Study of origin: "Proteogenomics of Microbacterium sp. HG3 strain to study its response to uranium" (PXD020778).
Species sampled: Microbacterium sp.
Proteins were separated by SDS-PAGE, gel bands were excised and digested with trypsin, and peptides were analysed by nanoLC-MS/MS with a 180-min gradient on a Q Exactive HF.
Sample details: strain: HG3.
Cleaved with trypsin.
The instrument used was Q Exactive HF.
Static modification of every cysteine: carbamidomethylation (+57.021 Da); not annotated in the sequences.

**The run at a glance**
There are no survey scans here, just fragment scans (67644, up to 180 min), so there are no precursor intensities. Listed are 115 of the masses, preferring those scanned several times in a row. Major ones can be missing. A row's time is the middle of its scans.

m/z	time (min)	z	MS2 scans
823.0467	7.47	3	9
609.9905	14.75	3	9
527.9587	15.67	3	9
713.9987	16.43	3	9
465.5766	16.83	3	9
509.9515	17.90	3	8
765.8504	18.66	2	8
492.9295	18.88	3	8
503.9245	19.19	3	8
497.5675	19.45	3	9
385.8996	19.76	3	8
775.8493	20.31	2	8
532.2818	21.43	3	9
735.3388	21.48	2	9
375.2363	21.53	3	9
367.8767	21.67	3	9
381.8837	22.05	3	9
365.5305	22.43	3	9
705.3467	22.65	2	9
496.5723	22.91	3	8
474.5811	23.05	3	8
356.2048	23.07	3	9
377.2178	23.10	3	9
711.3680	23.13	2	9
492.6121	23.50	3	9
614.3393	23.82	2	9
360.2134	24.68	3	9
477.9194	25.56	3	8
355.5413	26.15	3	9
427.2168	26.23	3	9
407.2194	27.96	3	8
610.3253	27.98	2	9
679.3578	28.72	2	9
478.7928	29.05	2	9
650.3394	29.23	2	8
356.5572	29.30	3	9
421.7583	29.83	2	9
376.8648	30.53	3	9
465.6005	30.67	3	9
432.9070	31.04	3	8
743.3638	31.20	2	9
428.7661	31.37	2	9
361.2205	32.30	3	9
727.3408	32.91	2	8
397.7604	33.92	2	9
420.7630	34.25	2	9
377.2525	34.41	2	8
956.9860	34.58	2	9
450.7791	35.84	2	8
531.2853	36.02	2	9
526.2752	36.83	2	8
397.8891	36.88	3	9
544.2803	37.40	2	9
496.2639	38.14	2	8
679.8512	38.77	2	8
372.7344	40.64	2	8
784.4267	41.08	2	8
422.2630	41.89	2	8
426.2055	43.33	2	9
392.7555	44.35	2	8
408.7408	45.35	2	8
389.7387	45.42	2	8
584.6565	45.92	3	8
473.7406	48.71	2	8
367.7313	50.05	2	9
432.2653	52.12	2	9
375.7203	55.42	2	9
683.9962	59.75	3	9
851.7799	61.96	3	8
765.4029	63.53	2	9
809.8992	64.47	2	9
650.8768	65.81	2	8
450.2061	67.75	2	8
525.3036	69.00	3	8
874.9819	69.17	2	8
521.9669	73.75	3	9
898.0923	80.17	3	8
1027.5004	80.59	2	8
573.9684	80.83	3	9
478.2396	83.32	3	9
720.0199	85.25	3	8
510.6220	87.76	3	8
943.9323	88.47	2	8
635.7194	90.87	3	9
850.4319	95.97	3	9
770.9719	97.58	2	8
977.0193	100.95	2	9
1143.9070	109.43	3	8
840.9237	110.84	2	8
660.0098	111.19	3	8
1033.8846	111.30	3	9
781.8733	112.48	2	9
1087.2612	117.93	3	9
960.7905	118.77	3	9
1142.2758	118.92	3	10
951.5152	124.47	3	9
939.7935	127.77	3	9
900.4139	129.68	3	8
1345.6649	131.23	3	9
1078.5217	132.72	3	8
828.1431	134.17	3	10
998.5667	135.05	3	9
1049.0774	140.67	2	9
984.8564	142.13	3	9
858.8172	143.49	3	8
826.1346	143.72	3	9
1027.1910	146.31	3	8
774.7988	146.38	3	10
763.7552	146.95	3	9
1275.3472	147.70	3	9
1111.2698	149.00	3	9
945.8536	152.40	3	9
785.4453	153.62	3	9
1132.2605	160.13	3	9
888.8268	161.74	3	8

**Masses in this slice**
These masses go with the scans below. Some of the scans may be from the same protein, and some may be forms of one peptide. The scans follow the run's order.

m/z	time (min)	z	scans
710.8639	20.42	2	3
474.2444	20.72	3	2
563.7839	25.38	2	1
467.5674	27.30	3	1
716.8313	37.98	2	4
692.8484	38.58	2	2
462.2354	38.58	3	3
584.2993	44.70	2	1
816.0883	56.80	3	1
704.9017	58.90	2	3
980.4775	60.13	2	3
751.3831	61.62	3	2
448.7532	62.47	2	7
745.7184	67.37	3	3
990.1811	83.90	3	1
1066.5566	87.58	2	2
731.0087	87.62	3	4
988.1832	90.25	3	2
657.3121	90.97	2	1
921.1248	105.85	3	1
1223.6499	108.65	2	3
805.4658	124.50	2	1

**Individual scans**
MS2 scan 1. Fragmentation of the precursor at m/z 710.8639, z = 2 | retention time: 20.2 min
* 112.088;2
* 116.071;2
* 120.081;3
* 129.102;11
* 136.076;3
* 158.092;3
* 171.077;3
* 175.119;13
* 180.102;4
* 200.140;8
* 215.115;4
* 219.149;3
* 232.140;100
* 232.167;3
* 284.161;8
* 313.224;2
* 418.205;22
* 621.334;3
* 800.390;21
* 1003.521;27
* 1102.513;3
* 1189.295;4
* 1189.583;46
Candidate: STLYRPAVDADGR (confidence 90%)
From: GMP reductase (guaB1, A0AAJ5V6T2, Microbacterium maritypicum)
Fragment ions: 175.119: y1; 232.140: y2; 418.205: y4; 800.390: y8; 621.334: b5; 1003.521: b9; 1189.583: b11; 158.092: y1-NH3; 215.115: y2-NH3; 171.077: b2-H2O; 284.161: b3-H2O; 112.088: imm. R-NH3; 136.076: imm. Y

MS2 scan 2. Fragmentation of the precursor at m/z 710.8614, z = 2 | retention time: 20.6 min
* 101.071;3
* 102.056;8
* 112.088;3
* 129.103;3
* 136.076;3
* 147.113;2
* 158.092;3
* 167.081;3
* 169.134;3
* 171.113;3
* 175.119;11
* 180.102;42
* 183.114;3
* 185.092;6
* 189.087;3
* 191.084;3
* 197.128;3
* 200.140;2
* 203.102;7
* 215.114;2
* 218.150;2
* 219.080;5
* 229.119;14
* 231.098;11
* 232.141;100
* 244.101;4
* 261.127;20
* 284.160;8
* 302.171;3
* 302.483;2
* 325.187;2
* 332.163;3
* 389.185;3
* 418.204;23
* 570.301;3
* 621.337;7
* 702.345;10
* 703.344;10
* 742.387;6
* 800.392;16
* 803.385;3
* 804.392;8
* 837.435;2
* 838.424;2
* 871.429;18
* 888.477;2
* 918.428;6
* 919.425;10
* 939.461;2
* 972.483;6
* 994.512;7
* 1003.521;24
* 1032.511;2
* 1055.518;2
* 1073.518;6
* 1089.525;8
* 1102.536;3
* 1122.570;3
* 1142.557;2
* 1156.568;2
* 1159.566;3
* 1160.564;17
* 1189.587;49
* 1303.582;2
Same precursor as scan 1 and at about the same time. Shared peaks include that scan's b5, b9, b11, y1, y2, y4 and y8.
Candidate: STLYRPAVDADGR (confidence 99%)
From: GMP reductase (guaB1, A0AAJ5V6T2, Microbacterium maritypicum)
Fragment ions: 175.119: y1; 232.141: y2; 418.204: y4; 703.344: y7; 800.392: y8; 189.087: b2; 302.171: b3; 621.337: b5; 1003.521: b9; 1189.587: b11; 158.092: y1-NH3; 215.114: y2-NH3; 939.461: y9-NH3; 1102.536: y10-NH3; 284.160: b3-H2O; 702.345: prec-NH3²⁺; 171.113: int AV; 112.088: imm. R-NH3; 136.076: imm. Y
Likely also present: IM[Oxidation]AGLDTPSNGEAK (2+, m/z 710.34): 147.113: y1; 218.150: y2; 261.127: b2; 332.163: b3; 389.185: b4; 803.385: y8; 1159.566: y12

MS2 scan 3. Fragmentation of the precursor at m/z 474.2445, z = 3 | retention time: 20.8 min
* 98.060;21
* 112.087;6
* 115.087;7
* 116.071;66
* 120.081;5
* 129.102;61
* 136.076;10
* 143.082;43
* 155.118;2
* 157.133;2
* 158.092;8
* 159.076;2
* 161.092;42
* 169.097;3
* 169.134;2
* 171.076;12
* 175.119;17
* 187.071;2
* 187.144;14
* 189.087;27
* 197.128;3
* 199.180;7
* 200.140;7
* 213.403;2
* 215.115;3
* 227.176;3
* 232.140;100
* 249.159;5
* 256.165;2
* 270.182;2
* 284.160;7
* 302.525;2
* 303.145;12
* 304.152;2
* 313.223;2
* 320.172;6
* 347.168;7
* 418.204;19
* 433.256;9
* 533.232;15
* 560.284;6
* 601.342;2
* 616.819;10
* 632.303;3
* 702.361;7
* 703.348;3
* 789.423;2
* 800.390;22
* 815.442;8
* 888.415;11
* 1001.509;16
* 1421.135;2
Same neutral mass as scan 1, at another charge. The peaks in common include scan 1's y1, y2, y4 and y8.
Candidate: STLYRPAVDADGR (confidence 99%)
From: GMP reductase (guaB1, A0AAJ5V6T2, Microbacterium maritypicum)
Fragment ions: 175.119: y1; 232.140: y2; 347.168: y3; 418.204: y4; 533.232: y5; 632.303: y6; 800.390: y8; 560.284: y10²⁺; 616.819: y11²⁺; 189.087: b2; 789.423: b7; 158.092: y1-NH3; 215.115: y2-NH3; 171.076: b2-H2O; 284.160: b3-H2O; 161.092: a2; 159.076: int DA-CO; 169.097: int PA; 187.071: int DA; 320.172: int YR; 433.256: int LYR; 112.087: imm. R-NH3; 136.076: imm. Y

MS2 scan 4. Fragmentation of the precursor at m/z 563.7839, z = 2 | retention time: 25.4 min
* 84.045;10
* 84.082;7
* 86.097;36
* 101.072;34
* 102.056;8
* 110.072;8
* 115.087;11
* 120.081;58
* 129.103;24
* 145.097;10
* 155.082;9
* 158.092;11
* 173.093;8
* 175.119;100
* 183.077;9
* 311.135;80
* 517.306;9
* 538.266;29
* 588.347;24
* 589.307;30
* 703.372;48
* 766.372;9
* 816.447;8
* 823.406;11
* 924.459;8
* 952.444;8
Candidate: FGRLDAYER (confidence 98%)
From: GMP reductase (guaB1, A0AAJ5V6T2, Microbacterium maritypicum)
Fragment ions: 175.119: y1; 538.266: y4; 766.372: y6; 589.307: b5; 823.406: b7; 952.444: b8; 158.092: y1-NH3; 924.459: a8; 84.045: imm. E-H2O; 86.097: imm. L/I; 102.056: imm. E; 120.081: imm. F

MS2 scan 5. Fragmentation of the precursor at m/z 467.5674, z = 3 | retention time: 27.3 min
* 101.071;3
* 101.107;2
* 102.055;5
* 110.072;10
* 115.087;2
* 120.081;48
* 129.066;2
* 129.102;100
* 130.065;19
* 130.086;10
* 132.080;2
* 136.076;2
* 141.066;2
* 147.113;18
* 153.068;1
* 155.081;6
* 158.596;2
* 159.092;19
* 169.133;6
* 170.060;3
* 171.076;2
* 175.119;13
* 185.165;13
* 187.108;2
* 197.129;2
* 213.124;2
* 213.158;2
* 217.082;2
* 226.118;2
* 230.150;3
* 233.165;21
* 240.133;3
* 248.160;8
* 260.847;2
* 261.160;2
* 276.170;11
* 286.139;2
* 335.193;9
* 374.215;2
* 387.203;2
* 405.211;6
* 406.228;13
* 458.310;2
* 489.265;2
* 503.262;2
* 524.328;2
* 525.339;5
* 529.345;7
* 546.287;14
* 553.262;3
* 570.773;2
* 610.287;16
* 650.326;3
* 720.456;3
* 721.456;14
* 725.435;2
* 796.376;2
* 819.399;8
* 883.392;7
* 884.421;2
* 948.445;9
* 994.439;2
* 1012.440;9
Candidate: LFKESWGM[Oxidation]ASTK (confidence 99%)
From: GMP reductase (guaB1, A0AAJ5V6T2, Microbacterium maritypicum)
Fragment ions: 147.113: y1; 248.160: y2; 335.193: y3; 406.228: y4; 553.262: y5; 610.287: y6; 796.376: y7; 883.392: y8; 1012.440: y9; 570.773: y10²⁺; 261.160: b2; 129.102: y1-H2O; 130.086: y1-NH3; 230.150: y2-H2O; 159.092: y3-H2O²⁺; 489.265: y5-CH4SO; 546.287: y6-CH4SO; 819.399: y8-CH4SO; 948.445: y9-CH4SO; 994.439: y9-H2O; 387.203: b6-H2O²⁺; 233.165: a2; 405.211: int FKE; 101.107: imm. K; 102.055: imm. E; 120.081: imm. F

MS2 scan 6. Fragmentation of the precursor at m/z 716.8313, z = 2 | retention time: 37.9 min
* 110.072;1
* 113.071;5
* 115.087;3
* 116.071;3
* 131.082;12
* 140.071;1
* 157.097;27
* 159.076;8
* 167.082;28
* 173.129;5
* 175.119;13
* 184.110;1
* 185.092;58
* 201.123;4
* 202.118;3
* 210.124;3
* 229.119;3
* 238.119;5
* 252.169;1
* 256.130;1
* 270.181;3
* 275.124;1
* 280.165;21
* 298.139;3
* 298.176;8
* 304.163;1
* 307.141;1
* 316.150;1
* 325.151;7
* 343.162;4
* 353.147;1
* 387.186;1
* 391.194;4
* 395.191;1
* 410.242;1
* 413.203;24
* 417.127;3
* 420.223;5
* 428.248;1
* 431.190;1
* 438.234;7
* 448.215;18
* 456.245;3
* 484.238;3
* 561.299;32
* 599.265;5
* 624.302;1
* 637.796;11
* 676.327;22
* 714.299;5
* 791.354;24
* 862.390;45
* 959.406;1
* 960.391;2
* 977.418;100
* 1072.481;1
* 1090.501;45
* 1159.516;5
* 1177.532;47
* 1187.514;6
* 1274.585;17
Candidate: GTPSIDADDIGSER (confidence 99%)
From: GMP reductase (guaB1, A0AAJ5V6T2, Microbacterium maritypicum)
Fragment ions: 175.119: y1; 304.163: y2; 391.194: y3; 448.215: y4; 561.299: y5; 676.327: y6; 791.354: y7; 862.390: y8; 977.418: y9; 1090.501: y10; 1177.532: y11; 1274.585: y12; 637.796: y12²⁺; 159.076: b2; 256.130: b3; 343.162: b4; 456.245: b5; 431.190: y4-NH3; 959.406: y9-H2O; 960.391: y9-NH3; 1072.481: y10-H2O; 1159.516: y11-H2O; 238.119: b3-H2O; 325.151: b4-H2O; 438.234: b5-H2O; 624.302: b7-H2O; 131.082: a2; 428.248: a5; 157.097: int PS-CO; 167.082: int PS-H2O; 173.129: int SI-CO; 185.092: int PS; 201.123: int SI; 229.119: int ID; 280.165: int PSI-H2O; 298.139: int SID-H2O; 298.176: int PSI; 316.150: int SID; 387.186: int SIDA; 413.203: int PSID; 417.127: int DADD; 484.238: int PSIDA; 599.265: int PSIDAD

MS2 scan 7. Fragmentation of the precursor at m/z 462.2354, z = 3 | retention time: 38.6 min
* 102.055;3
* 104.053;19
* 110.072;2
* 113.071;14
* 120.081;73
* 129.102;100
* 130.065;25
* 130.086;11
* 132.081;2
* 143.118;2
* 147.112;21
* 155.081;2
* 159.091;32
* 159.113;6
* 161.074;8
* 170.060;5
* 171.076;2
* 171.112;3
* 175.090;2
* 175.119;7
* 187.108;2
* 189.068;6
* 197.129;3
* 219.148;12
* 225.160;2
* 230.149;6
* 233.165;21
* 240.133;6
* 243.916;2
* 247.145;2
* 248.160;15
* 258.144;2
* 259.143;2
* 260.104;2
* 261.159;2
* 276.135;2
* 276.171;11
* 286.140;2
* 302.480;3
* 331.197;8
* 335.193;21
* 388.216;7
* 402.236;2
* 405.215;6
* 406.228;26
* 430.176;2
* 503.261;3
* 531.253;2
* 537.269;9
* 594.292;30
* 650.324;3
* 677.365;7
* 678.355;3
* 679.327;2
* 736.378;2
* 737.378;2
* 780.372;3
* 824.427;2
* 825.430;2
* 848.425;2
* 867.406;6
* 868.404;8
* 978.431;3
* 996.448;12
Relative to scan 5, the neutral mass is about 16.00 Da lighter. Recurring here: that scan's b2, y1, y2, y3 and y4. Moved by the same mass: scan 5's y5 to 537.269, y6 to 594.292, y7 to 780.372, y8 to 867.406, y9 to 996.448.
Candidate: LFKESWGMASTK (confidence 99%)
From: GMP reductase (guaB1, A0AAJ5V6T2, Microbacterium maritypicum)
Fragment ions: 147.112: y1; 248.160: y2; 335.193: y3; 406.228: y4; 537.269: y5; 594.292: y6; 780.372: y7; 867.406: y8; 996.448: y9; 261.159: b2; 848.425: b7; 129.102: y1-H2O; 130.086: y1-NH3; 230.149: y2-H2O; 388.216: y4-H2O; 978.431: y9-H2O; 233.165: a2; 161.074: int GM-CO; 189.068: int GM; 240.133: int KE-H2O; 258.144: int KE; 260.104: int GMA; 276.171: int FK; 405.215: int FKE; 531.253: int KESW; 102.055: imm. E; 104.053: imm. M; 120.081: imm. F; 159.091: imm. W
Likely also present: VFFQAPSK (2+, m/z 462.25): 247.145: b2; 331.197: y3; 402.236: y4; 677.365: y6; 824.427: y7

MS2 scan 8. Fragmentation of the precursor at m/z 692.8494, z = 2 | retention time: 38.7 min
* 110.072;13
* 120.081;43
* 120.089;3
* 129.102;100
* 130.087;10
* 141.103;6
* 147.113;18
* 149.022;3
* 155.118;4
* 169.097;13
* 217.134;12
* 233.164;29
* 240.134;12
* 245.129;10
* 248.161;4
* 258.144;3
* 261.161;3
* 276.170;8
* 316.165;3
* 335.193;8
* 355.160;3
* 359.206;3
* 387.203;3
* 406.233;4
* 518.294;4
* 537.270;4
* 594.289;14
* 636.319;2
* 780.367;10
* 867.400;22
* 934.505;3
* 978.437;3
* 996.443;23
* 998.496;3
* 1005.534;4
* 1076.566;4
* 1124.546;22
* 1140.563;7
The same neutral mass as scan 7, at another charge and at about the same time. The peaks in common include that scan's y2, y3, y4, y5, y6, y7, y8 and y9.
Candidate: LFKESWGMASTK (confidence 99%)
From: GMP reductase (guaB1, A0AAJ5V6T2, Microbacterium maritypicum)
Fragment ions: 147.113: y1; 248.161: y2; 335.193: y3; 406.233: y4; 537.270: y5; 594.289: y6; 780.367: y7; 867.400: y8; 996.443: y9; 1124.546: y10; 636.319: y11²⁺; 261.161: b2; 518.294: b4; 129.102: y1-H2O; 130.087: y1-NH3; 978.437: y9-H2O; 387.203: b6-H2O²⁺; 233.164: a2; 240.134: int KE-H2O; 258.144: int KE; 276.170: int FK; 120.081: imm. F

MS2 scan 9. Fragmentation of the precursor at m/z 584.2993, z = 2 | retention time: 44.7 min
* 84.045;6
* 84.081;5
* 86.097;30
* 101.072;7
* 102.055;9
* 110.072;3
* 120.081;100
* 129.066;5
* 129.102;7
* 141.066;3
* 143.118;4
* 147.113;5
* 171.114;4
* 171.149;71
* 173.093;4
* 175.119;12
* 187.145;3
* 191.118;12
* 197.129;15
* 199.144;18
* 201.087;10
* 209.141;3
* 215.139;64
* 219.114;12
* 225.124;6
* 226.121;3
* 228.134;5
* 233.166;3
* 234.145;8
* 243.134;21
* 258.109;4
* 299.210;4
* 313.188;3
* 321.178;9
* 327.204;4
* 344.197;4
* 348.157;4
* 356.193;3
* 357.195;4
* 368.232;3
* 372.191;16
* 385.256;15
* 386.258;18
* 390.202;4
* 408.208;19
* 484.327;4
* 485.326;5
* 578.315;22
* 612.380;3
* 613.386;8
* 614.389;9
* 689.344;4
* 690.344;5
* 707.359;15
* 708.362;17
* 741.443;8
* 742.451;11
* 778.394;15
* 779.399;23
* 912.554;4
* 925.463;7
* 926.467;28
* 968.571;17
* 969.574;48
Candidate: ELFAEGISSSK (confidence 99%)
From: GMP reductase (guaB1, A0AAJ5V6T2, Microbacterium maritypicum)
Fragment ions: 147.113: y1; 234.145: y2; 321.178: y3; 408.208: y4; 578.315: y6; 707.359: y7; 778.394: y8; 925.463: y9; 243.134: b2; 390.202: b3; 129.102: y1-H2O; 689.344: y7-H2O; 225.124: b2-H2O; 372.191: b3-H2O; 102.055: a1; 215.139: a2; 143.118: int GI-CO; 171.114: int GI; 173.093: int AE-CO; 191.118: int FA-CO; 201.087: int AE; 219.114: int FA; 258.109: int AEG; 348.157: int FAE; 84.045: imm. E-H2O; 84.081: imm. K-NH3; 86.097: imm. L/I; 120.081: imm. F
Likely also present: VVGGLQQVPLR (2+, m/z 583.36): 175.119: y1; 199.144: b2; 313.188: b4; 385.256: y3; 484.327: y4; 612.380: y5

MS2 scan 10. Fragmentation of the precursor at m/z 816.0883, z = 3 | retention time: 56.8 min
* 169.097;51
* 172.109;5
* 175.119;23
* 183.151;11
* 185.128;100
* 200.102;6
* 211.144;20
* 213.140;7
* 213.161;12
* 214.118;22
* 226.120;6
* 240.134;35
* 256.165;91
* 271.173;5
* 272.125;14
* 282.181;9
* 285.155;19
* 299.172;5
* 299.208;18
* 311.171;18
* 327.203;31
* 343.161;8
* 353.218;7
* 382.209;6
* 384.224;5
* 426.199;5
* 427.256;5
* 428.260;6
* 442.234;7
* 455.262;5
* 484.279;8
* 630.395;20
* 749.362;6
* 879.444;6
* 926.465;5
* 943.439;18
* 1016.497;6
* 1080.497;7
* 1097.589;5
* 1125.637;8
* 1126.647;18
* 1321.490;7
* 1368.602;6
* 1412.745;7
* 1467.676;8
Candidate: ALAAAGVDVLVVDTAHGHQEGM[Oxidation]LR (confidence 90%)
From: GMP reductase (guaB1, A0AAJ5V6T2, Microbacterium maritypicum)
Fragment ions: 175.119: y1; 749.362: y6; 943.439: y8; 1080.497: y9; 185.128: b2; 256.165: b3; 327.203: b4; 455.262: b6; 271.173: y2-NH3; 428.260: y4-CH4SO; 879.444: y8-CH4SO; 1016.497: y19-NH3²⁺; 299.208: a4; 200.102: int AAG; 213.161: int VL; 214.118: int AAA; 272.125: int GVD; 299.172: int AAGV; 343.161: int AGVD; 427.256: int VDVL

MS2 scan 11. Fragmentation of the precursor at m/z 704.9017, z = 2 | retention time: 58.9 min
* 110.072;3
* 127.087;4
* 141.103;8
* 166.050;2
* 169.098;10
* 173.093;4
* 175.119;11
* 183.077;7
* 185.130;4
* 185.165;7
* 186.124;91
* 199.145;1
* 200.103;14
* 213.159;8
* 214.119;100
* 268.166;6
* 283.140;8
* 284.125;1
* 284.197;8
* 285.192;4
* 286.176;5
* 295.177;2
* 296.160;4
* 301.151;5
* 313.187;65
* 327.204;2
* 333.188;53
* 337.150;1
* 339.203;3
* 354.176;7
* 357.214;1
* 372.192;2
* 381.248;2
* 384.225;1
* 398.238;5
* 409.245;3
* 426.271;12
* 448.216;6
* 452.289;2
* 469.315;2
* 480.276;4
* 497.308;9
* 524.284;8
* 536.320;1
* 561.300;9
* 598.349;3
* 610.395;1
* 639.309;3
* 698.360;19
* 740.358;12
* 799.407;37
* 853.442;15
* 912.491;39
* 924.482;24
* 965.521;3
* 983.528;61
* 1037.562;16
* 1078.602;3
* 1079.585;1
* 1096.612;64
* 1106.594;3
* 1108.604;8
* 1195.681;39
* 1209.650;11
Candidate: NVVLALTHLDGTR (confidence 99%)
From: Proline--tRNA ligase (NMQ05_10590, A0ACD4B1R3, Microbacterium maritypicum)
Fragment ions: 175.119: y1; 333.188: y3; 448.216: y4; 561.300: y5; 698.360: y6; 799.407: y7; 912.491: y8; 983.528: y9; 1096.612: y10; 1195.681: y11; 598.349: y11²⁺; 214.119: b2; 313.187: b3; 426.271: b4; 497.308: b5; 610.395: b6; 965.521: y9-H2O; 1078.602: y10-H2O; 1079.585: y10-NH3; 295.177: b3-H2O; 296.160: b3-NH3; 409.245: b4-NH3; 186.124: a2; 285.192: a3; 469.315: a5; 185.130: int LA; 185.165: int VL-CO; 199.145: int VV; 213.159: int VL; 268.166: int ALT-H2O; 284.197: int VLA; 286.176: int ALT; 110.072: imm. H

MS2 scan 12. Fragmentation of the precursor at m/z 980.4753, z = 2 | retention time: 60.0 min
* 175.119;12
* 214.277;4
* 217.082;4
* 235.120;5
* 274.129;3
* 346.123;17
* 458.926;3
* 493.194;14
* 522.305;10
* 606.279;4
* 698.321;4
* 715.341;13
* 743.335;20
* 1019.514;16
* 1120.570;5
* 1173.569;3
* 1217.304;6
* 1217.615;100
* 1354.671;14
Candidate: SEEFLHPTPVGEDTFVR (confidence 99%)
From: Proline--tRNA ligase (NMQ05_10590, A0ACD4B1R3, Microbacterium maritypicum)
Fragment ions: 175.119: y1; 522.305: y4; 1019.514: y9; 1120.570: y10; 1217.615: y11; 1354.671: y12; 217.082: b2; 346.123: b3; 493.194: b4; 606.279: b5; 743.335: b6; 715.341: a6; 235.120: int HP

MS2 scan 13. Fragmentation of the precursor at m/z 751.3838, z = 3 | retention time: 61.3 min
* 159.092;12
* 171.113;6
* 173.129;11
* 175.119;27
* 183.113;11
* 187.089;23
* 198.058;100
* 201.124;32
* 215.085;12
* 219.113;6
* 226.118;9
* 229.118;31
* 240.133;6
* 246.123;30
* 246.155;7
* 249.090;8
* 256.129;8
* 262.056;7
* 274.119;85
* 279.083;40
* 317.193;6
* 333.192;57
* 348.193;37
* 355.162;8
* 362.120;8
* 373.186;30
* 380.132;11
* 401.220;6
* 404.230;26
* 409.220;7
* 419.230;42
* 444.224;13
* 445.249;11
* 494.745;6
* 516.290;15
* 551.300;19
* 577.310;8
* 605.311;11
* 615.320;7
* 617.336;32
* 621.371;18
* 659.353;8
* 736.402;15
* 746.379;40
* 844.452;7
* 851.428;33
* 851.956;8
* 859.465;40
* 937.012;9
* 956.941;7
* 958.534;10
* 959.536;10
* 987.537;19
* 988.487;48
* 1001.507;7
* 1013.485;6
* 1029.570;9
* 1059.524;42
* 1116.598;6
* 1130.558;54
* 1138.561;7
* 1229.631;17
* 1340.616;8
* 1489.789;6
Candidate: M[Oxidation]MTAVGRPQFSAVLETAQAAR picked at isotope +1 (confidence 90%)
From: GMP reductase (guaB1, A0AAJ5V6T2, Microbacterium maritypicum)
Fragment ions: 175.119: y1; 246.155: y2; 317.193: y3; 445.249: y4; 516.290: y5; 617.336: y6; 746.379: y7; 859.465: y8; 958.534: y9; 1029.570: y10; 1116.598: y11; 279.083: b2; 380.132: b3; 494.745: b9²⁺; 215.085: b2-CH4SO; 362.120: b3-H2O; 959.536: y9 iso1
Likely also present: SWVAAHDDVLSFR (2+, m/z 751.87): 274.119: b2; 373.186: b3; 409.220: y3; 444.224: b4; 621.371: y5; 736.402: y6; 851.428: y7; 988.487: y8; 1059.524: y9; 1130.558: y10; 1229.631: y11

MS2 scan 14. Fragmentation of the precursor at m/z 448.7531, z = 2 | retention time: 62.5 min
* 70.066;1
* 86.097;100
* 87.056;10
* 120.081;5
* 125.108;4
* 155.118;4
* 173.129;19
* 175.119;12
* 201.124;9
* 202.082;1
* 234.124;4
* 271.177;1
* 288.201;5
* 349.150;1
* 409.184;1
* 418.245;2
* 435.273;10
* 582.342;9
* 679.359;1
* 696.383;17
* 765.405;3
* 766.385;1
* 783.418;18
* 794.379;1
Candidate: LSNFFLR (confidence 99%)
From: Proline--tRNA ligase (NMQ05_10590, A0ACD4B1R3, Microbacterium maritypicum)
Fragment ions: 175.119: y1; 288.201: y2; 435.273: y3; 582.342: y4; 696.383: y5; 783.418: y6; 201.124: b2; 271.177: y2-NH3; 418.245: y3-NH3; 679.359: y5-NH3; 765.405: y6-H2O; 766.385: y6-NH3; 173.129: a2; 202.082: int SN; 349.150: int SNF; 409.184: int NFF; 86.097: imm. L/I; 87.056: imm. N; 120.081: imm. F

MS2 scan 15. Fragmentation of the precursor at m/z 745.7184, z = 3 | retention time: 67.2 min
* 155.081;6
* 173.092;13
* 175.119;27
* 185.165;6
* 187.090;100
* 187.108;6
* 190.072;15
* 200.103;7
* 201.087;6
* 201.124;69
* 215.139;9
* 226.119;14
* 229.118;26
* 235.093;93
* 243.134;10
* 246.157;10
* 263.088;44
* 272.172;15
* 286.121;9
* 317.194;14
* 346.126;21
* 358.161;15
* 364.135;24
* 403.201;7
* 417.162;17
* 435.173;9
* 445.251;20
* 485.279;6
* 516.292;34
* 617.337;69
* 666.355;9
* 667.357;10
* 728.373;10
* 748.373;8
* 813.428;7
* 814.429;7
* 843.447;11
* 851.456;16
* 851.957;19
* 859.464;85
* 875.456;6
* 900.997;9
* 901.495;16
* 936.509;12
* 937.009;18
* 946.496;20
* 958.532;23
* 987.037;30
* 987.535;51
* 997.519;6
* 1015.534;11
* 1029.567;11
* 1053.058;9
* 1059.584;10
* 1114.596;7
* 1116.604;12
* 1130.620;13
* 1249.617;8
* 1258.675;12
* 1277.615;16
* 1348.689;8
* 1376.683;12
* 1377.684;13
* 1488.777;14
Candidate: MMTAVGRPQFSAVLETAQAAR (confidence 99%)
From: GMP reductase (guaB1, A0AAJ5V6T2, Microbacterium maritypicum)
Fragment ions: 175.119: y1; 246.157: y2; 317.194: y3; 445.251: y4; 516.292: y5; 617.337: y6; 859.464: y8; 958.532: y9; 1029.567: y10; 1116.604: y11; 1488.777: y14; 851.456: y16²⁺; 900.997: y17²⁺; 936.509: y18²⁺; 987.037: y19²⁺; 263.088: b2; 364.135: b3; 435.173: b4; 1277.615: b12; 1376.683: b13; 728.373: y7-H2O; 814.429: y15-NH3²⁺; 346.126: b3-H2O; 417.162: b4-H2O; 235.093: a2; 1249.617: a12; 1348.689: a13; 155.081: int TA-H2O; 173.092: int TA; 200.103: int AQ; 215.139: int LE-CO; 226.119: int PQ; 243.134: int LE; 403.201: int MTAV; 851.957: y16²⁺ iso1; 901.495: y17²⁺ iso1; 937.009: y18²⁺ iso1; 987.535: y19²⁺ iso1; 1377.684: b13 iso1
Likely also present: DLEAEGDTFGAAIAQTEANKGK (3+, m/z 746.03): 229.118: b2; 358.161: b3; 875.456: y8; 946.496: y9; 1059.584: y10; 1130.620: y11; 1258.675: y13

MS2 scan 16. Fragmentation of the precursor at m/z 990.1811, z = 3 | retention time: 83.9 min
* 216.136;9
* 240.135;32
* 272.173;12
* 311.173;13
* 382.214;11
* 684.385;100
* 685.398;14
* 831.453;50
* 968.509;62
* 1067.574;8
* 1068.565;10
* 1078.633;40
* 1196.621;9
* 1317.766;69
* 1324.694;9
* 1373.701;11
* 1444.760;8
Candidate: SKIETVVREEMAAAGAQEVHFPALMPR picked at isotope +1 (confidence 90%)
From: Proline--tRNA ligase (NMQ05_10590, A0ACD4B1R3, Microbacterium maritypicum)
Fragment ions: 272.173: y2; 684.385: y6; 831.453: y7; 968.509: y8; 1067.574: y9; 1196.621: y10; 1324.694: y11; 216.136: b2; 1373.701: b12; 1444.760: b13

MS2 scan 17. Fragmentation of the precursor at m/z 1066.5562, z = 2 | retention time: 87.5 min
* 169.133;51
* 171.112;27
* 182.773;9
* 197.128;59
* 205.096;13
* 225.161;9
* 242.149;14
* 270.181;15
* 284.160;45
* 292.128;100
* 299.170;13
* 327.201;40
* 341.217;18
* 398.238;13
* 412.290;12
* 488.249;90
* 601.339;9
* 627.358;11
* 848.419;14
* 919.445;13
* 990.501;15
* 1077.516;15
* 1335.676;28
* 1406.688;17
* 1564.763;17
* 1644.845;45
Candidate: AVVGLQSAAGYEEGKALPVSW (confidence 99%)
From: GMP reductase (guaB1, A0AAJ5V6T2, Microbacterium maritypicum)
Fragment ions: 205.096: y1; 292.128: y2; 488.249: y4; 601.339: y5; 1406.688: y13; 1564.763: y15; 171.112: b2; 270.181: b3; 327.201: b4; 1644.845: b17; 169.133: int PV-CO; 197.128: int PV; 242.149: int LQ; 284.160: int PVS; 299.170: int GLQ; 398.238: int VGLQ

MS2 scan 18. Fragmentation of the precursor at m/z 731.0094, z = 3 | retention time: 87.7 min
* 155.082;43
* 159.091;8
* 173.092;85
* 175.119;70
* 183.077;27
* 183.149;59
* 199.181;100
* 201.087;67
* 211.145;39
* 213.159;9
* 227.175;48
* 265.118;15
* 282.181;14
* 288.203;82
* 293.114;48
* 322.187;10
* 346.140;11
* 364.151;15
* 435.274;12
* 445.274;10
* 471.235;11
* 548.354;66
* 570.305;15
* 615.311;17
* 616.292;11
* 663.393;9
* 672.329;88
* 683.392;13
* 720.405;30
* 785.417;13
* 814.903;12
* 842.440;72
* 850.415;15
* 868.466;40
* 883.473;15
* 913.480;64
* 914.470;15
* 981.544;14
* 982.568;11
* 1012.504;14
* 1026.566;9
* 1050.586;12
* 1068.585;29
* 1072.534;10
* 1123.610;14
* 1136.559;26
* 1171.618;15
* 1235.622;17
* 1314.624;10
Candidate: EAYEATGRWDEYGDLLFR (confidence 99%)
From: Proline--tRNA ligase (NMQ05_10590, A0ACD4B1R3, Microbacterium maritypicum)
Fragment ions: 175.119: y1; 322.187: y2; 435.274: y3; 548.354: y4; 663.393: y5; 720.405: y6; 883.473: y7; 1012.504: y8; 201.087: b2; 364.151: b3; 183.077: b2-H2O; 346.140: b3-H2O; 173.092: a2; 159.091: imm. W
Likely also present: GLYHVLGGAISPIAGIGPDDLR (3+, m/z 731.07): 288.203: y2; 471.235: b4; 570.305: b5; 615.311: y5; 672.329: y6; 683.392: b6; 785.417: y7; 842.440: y8; 868.466: b9; 913.480: y9; 1026.566: y10; 1068.585: b11; 1123.610: y11

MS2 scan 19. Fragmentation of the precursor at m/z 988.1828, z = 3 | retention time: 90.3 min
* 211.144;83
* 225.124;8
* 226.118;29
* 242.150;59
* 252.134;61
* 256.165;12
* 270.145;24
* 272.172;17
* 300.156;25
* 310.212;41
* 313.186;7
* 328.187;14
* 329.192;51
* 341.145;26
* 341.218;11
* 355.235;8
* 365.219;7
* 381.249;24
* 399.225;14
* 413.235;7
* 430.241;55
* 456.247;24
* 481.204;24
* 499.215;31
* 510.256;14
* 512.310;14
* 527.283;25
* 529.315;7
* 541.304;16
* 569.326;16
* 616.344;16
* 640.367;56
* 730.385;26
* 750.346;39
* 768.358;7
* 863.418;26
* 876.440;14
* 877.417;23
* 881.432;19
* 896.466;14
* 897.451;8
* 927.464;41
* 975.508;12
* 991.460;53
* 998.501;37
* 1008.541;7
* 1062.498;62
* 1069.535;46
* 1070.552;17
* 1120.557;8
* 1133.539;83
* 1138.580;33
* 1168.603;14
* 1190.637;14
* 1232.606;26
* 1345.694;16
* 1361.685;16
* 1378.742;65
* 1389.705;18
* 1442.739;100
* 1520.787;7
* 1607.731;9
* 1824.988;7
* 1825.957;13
Candidate: LQVDLAPQDGTPATLPLVAANM[Oxidation]NSVTGPR (confidence 99%)
From: GMP reductase (guaB1, A0AAJ5V6T2, Microbacterium maritypicum)
Fragment ions: 272.172: y2; 329.192: y3; 430.241: y4; 529.315: y5; 616.344: y6; 730.385: y7; 877.417: y8; 991.460: y9; 1062.498: y10; 1133.539: y11; 1232.606: y12; 1345.694: y13; 1442.739: y14; 1824.988: y18; 242.150: b2; 341.218: b3; 456.247: b4; 569.326: b5; 640.367: b6; 1138.580: b11; 1520.787: b15; 300.156: y6-NH3²⁺; 927.464: y9-CH4SO; 998.501: y10-CH4SO; 1069.535: y11-CH4SO; 1168.603: y12-CH4SO; 1378.742: y14-CH4SO; 225.124: b2-NH3; 1120.557: b11-H2O; 1389.705: b14-H2O; 211.144: int LP; 226.118: int PQ; 252.134: int TPA-H2O; 270.145: int TPA; 310.212: int PLV; 328.187: int VDL; 341.145: int PQD; 355.235: int LVAA; 381.249: int PLVA; 399.225: int VDLA; 499.215: int PQDGT

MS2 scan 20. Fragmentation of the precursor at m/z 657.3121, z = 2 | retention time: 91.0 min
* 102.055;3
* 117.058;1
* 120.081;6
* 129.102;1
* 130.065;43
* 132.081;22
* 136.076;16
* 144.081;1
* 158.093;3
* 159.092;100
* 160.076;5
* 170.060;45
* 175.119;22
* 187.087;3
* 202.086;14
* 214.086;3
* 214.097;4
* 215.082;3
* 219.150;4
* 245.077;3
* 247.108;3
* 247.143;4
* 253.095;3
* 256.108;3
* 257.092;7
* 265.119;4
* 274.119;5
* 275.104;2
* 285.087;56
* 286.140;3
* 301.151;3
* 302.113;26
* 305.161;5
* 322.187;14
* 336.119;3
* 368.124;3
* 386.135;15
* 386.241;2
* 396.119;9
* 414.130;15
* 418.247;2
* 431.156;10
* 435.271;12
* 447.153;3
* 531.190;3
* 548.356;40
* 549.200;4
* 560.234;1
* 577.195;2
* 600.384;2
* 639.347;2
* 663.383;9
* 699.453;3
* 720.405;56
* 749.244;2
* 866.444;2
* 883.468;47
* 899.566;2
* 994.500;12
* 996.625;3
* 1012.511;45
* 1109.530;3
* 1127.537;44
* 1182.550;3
Relative to scan 18, the neutral mass is about 877.40 Da lighter. The peaks in common include that scan's y1, y2, y3, y4, y5, y6, y7 and y8.
Candidate: WDEYGDLLFR (confidence 99%)
From: Proline--tRNA ligase (NMQ05_10590, A0ACD4B1R3, Microbacterium maritypicum)
Fragment ions: 175.119: y1; 322.187: y2; 435.271: y3; 548.356: y4; 663.383: y5; 720.405: y6; 883.468: y7; 1012.511: y8; 1127.537: y9; 302.113: b2; 431.156: b3; 158.093: y1-NH3; 305.161: y2-NH3; 418.247: y3-NH3; 866.444: y7-NH3; 994.500: y8-H2O; 1109.530: y9-H2O; 274.119: a2; 245.077: int DE; 286.140: int GDL; 336.119: int YGD; 102.055: imm. E; 120.081: imm. F; 136.076: imm. Y; 159.092: imm. W
Likely also present: FVAPSIVAGLALR (2+, m/z 657.40): 247.143: b2; 600.384: y6; 699.453: y7; 899.566: y9; 996.625: y10

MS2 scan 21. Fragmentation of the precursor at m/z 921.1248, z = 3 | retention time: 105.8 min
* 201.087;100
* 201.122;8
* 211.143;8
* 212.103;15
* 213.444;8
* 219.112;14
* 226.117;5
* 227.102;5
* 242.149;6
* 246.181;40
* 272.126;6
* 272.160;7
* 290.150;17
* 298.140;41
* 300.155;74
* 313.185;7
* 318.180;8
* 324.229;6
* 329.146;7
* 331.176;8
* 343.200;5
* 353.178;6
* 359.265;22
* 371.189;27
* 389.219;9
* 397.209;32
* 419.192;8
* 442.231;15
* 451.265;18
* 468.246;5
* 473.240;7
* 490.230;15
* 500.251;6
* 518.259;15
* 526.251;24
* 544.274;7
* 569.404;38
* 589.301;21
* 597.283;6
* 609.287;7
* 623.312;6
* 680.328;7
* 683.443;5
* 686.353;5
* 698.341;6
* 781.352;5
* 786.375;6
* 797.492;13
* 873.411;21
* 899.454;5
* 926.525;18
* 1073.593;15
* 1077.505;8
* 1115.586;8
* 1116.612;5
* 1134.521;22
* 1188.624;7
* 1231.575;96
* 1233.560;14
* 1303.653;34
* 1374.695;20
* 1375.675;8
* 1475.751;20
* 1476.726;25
Candidate: AEVAFAPAEVETATADDFENNPLLVK (confidence 99%)
From: Proline--tRNA ligase (NMQ05_10590, A0ACD4B1R3, Microbacterium maritypicum)
Fragment ions: 246.181: y2; 359.265: y3; 569.404: y5; 683.443: y6; 797.492: y7; 926.525: y8; 1073.593: y9; 1188.624: y10; 1303.653: y11; 1374.695: y12; 1475.751: y13; 201.087: b2; 300.155: b3; 371.189: b4; 518.259: b5; 589.301: b6; 686.353: b7; 353.178: b4-H2O; 500.251: b5-H2O; 272.160: a3; 343.200: a4; 211.143: int PL; 212.103: int NP; 219.112: int AF; 290.150: int AFA; 298.140: int PAE; 318.180: int VAF; 324.229: int PLL; 389.219: int VAFA; 397.209: int PAEV; 526.251: int PAEVE

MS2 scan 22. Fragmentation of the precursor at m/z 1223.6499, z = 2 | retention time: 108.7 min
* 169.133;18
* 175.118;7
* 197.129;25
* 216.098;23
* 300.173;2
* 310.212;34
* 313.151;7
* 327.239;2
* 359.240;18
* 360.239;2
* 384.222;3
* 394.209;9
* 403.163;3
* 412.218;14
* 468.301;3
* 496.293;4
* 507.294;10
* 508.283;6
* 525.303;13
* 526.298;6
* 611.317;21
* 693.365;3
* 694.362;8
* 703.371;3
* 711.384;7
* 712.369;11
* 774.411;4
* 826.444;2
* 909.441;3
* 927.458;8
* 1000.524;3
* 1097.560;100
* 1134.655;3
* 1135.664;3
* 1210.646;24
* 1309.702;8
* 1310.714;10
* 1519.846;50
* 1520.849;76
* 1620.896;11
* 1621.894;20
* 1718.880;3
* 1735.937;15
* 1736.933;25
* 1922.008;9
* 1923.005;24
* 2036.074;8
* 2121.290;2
Candidate: SQPVLWDTPLVLPPEASAADALR (confidence 50%) / SQPVLWDTPIVLPPEASAADALR (confidence 50%)
The I/L forms fit the peaks equally well.
From: GMP reductase (guaB1, A0AAJ5V6T2, Microbacterium maritypicum)
Fragment ions for the first candidate: 175.118: y1; 359.240: y3; 703.371: y7; 774.411: y8; 1097.560: y11; 1210.646: y12; 1309.702: y13; 1519.846: y15; 1620.896: y16; 1735.937: y17; 1922.008: y18; 216.098: b2; 313.151: b3; 412.218: b4; 525.303: b5; 711.384: b6; 927.458: b8; 1718.880: y17-NH3; 394.209: b4-H2O; 507.294: b5-H2O; 508.283: b5-NH3; 693.365: b6-H2O; 694.362: b6-NH3; 909.441: b8-H2O; 384.222: a4; 169.133: int PV-CO; 197.129: int PV; 300.173: int LW; 310.212: int PVL; 403.163: int WDT; 496.293: int PVLW; 611.317: int PVLWD; 712.369: int PVLWDT; 1310.714: y13 iso1; 1520.849: y15 iso1; 1621.894: y16 iso1; 1736.933: y17 iso1

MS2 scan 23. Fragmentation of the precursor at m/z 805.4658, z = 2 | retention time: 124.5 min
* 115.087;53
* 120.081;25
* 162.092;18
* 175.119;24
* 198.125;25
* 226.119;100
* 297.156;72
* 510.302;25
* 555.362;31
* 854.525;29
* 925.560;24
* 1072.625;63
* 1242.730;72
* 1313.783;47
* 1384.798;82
Candidate: PQAAGIFAWLPLGLR (confidence 99%)
From: Proline--tRNA ligase (NMQ05_10590, A0ACD4B1R3, Microbacterium maritypicum)
Fragment ions: 175.119: y1; 555.362: y5; 854.525: y7; 925.560: y8; 1072.625: y9; 1242.730: y11; 1313.783: y12; 1384.798: y13; 226.119: b2; 297.156: b3; 198.125: a2; 120.081: imm. F

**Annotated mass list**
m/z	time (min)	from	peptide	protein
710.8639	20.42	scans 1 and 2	STLYRPAVDADGR	guaB1
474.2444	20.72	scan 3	STLYRPAVDADGR	guaB1
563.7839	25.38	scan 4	FGRLDAYER	guaB1
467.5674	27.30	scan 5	LFKESWGM[Oxidation]ASTK	guaB1
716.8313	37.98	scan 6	GTPSIDADDIGSER	guaB1
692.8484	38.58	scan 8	LFKESWGMASTK	guaB1
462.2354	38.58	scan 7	LFKESWGMASTK	guaB1
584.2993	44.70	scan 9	ELFAEGISSSK	guaB1
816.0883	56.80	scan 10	ALAAAGVDVLVVDTAHGHQEGM[Oxidation]LR	guaB1
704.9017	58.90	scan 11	NVVLALTHLDGTR	Proline--tRNA ligase (A0ACD4B1R3)
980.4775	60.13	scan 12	SEEFLHPTPVGEDTFVR	Proline--tRNA ligase (A0ACD4B1R3)
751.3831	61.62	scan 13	M[Oxidation]MTAVGRPQFSAVLETAQAAR picked at isotope +1	guaB1
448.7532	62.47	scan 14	LSNFFLR	Proline--tRNA ligase (A0ACD4B1R3)
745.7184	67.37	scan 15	MMTAVGRPQFSAVLETAQAAR	guaB1
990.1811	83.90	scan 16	SKIETVVREEMAAAGAQEVHFPALMPR picked at isotope +1	Proline--tRNA ligase (A0ACD4B1R3)
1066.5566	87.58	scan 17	AVVGLQSAAGYEEGKALPVSW	guaB1
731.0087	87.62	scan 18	EAYEATGRWDEYGDLLFR	Proline--tRNA ligase (A0ACD4B1R3)
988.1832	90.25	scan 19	LQVDLAPQDGTPATLPLVAANM[Oxidation]NSVTGPR	guaB1
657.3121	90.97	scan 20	WDEYGDLLFR	Proline--tRNA ligase (A0ACD4B1R3)
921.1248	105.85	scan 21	AEVAFAPAEVETATADDFENNPLLVK	Proline--tRNA ligase (A0ACD4B1R3)
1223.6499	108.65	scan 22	SQPVLWDTPLVLPPEASAADALR (I or L uncertain)	guaB1
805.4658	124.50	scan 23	PQAAGIFAWLPLGLR	Proline--tRNA ligase (A0ACD4B1R3)

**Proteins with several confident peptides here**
- Scans 1, 2, 3, 4, 5, 6, 7, 8, 9, 10, 13, 15, 17, 19 and 22: 10 peptides of GMP reductase (guaB1, A0AAJ5V6T2, Microbacterium maritypicum). These scans cover residues 30-58, 90-112, 161-174, 208-220, 239-262, 312-332, 385-396, 402-410, 414-424 and 464-484 of its 484 residues.
- Scans 11, 12, 14, 16, 18, 20, 21 and 23: 8 peptides of Proline--tRNA ligase (NMQ05_10590, A0ACD4B1R3, Microbacterium maritypicum). These scans cover residues 5-11, 36-50, 53-97, 209-225, 287-299 and 317-342 of its 585 residues.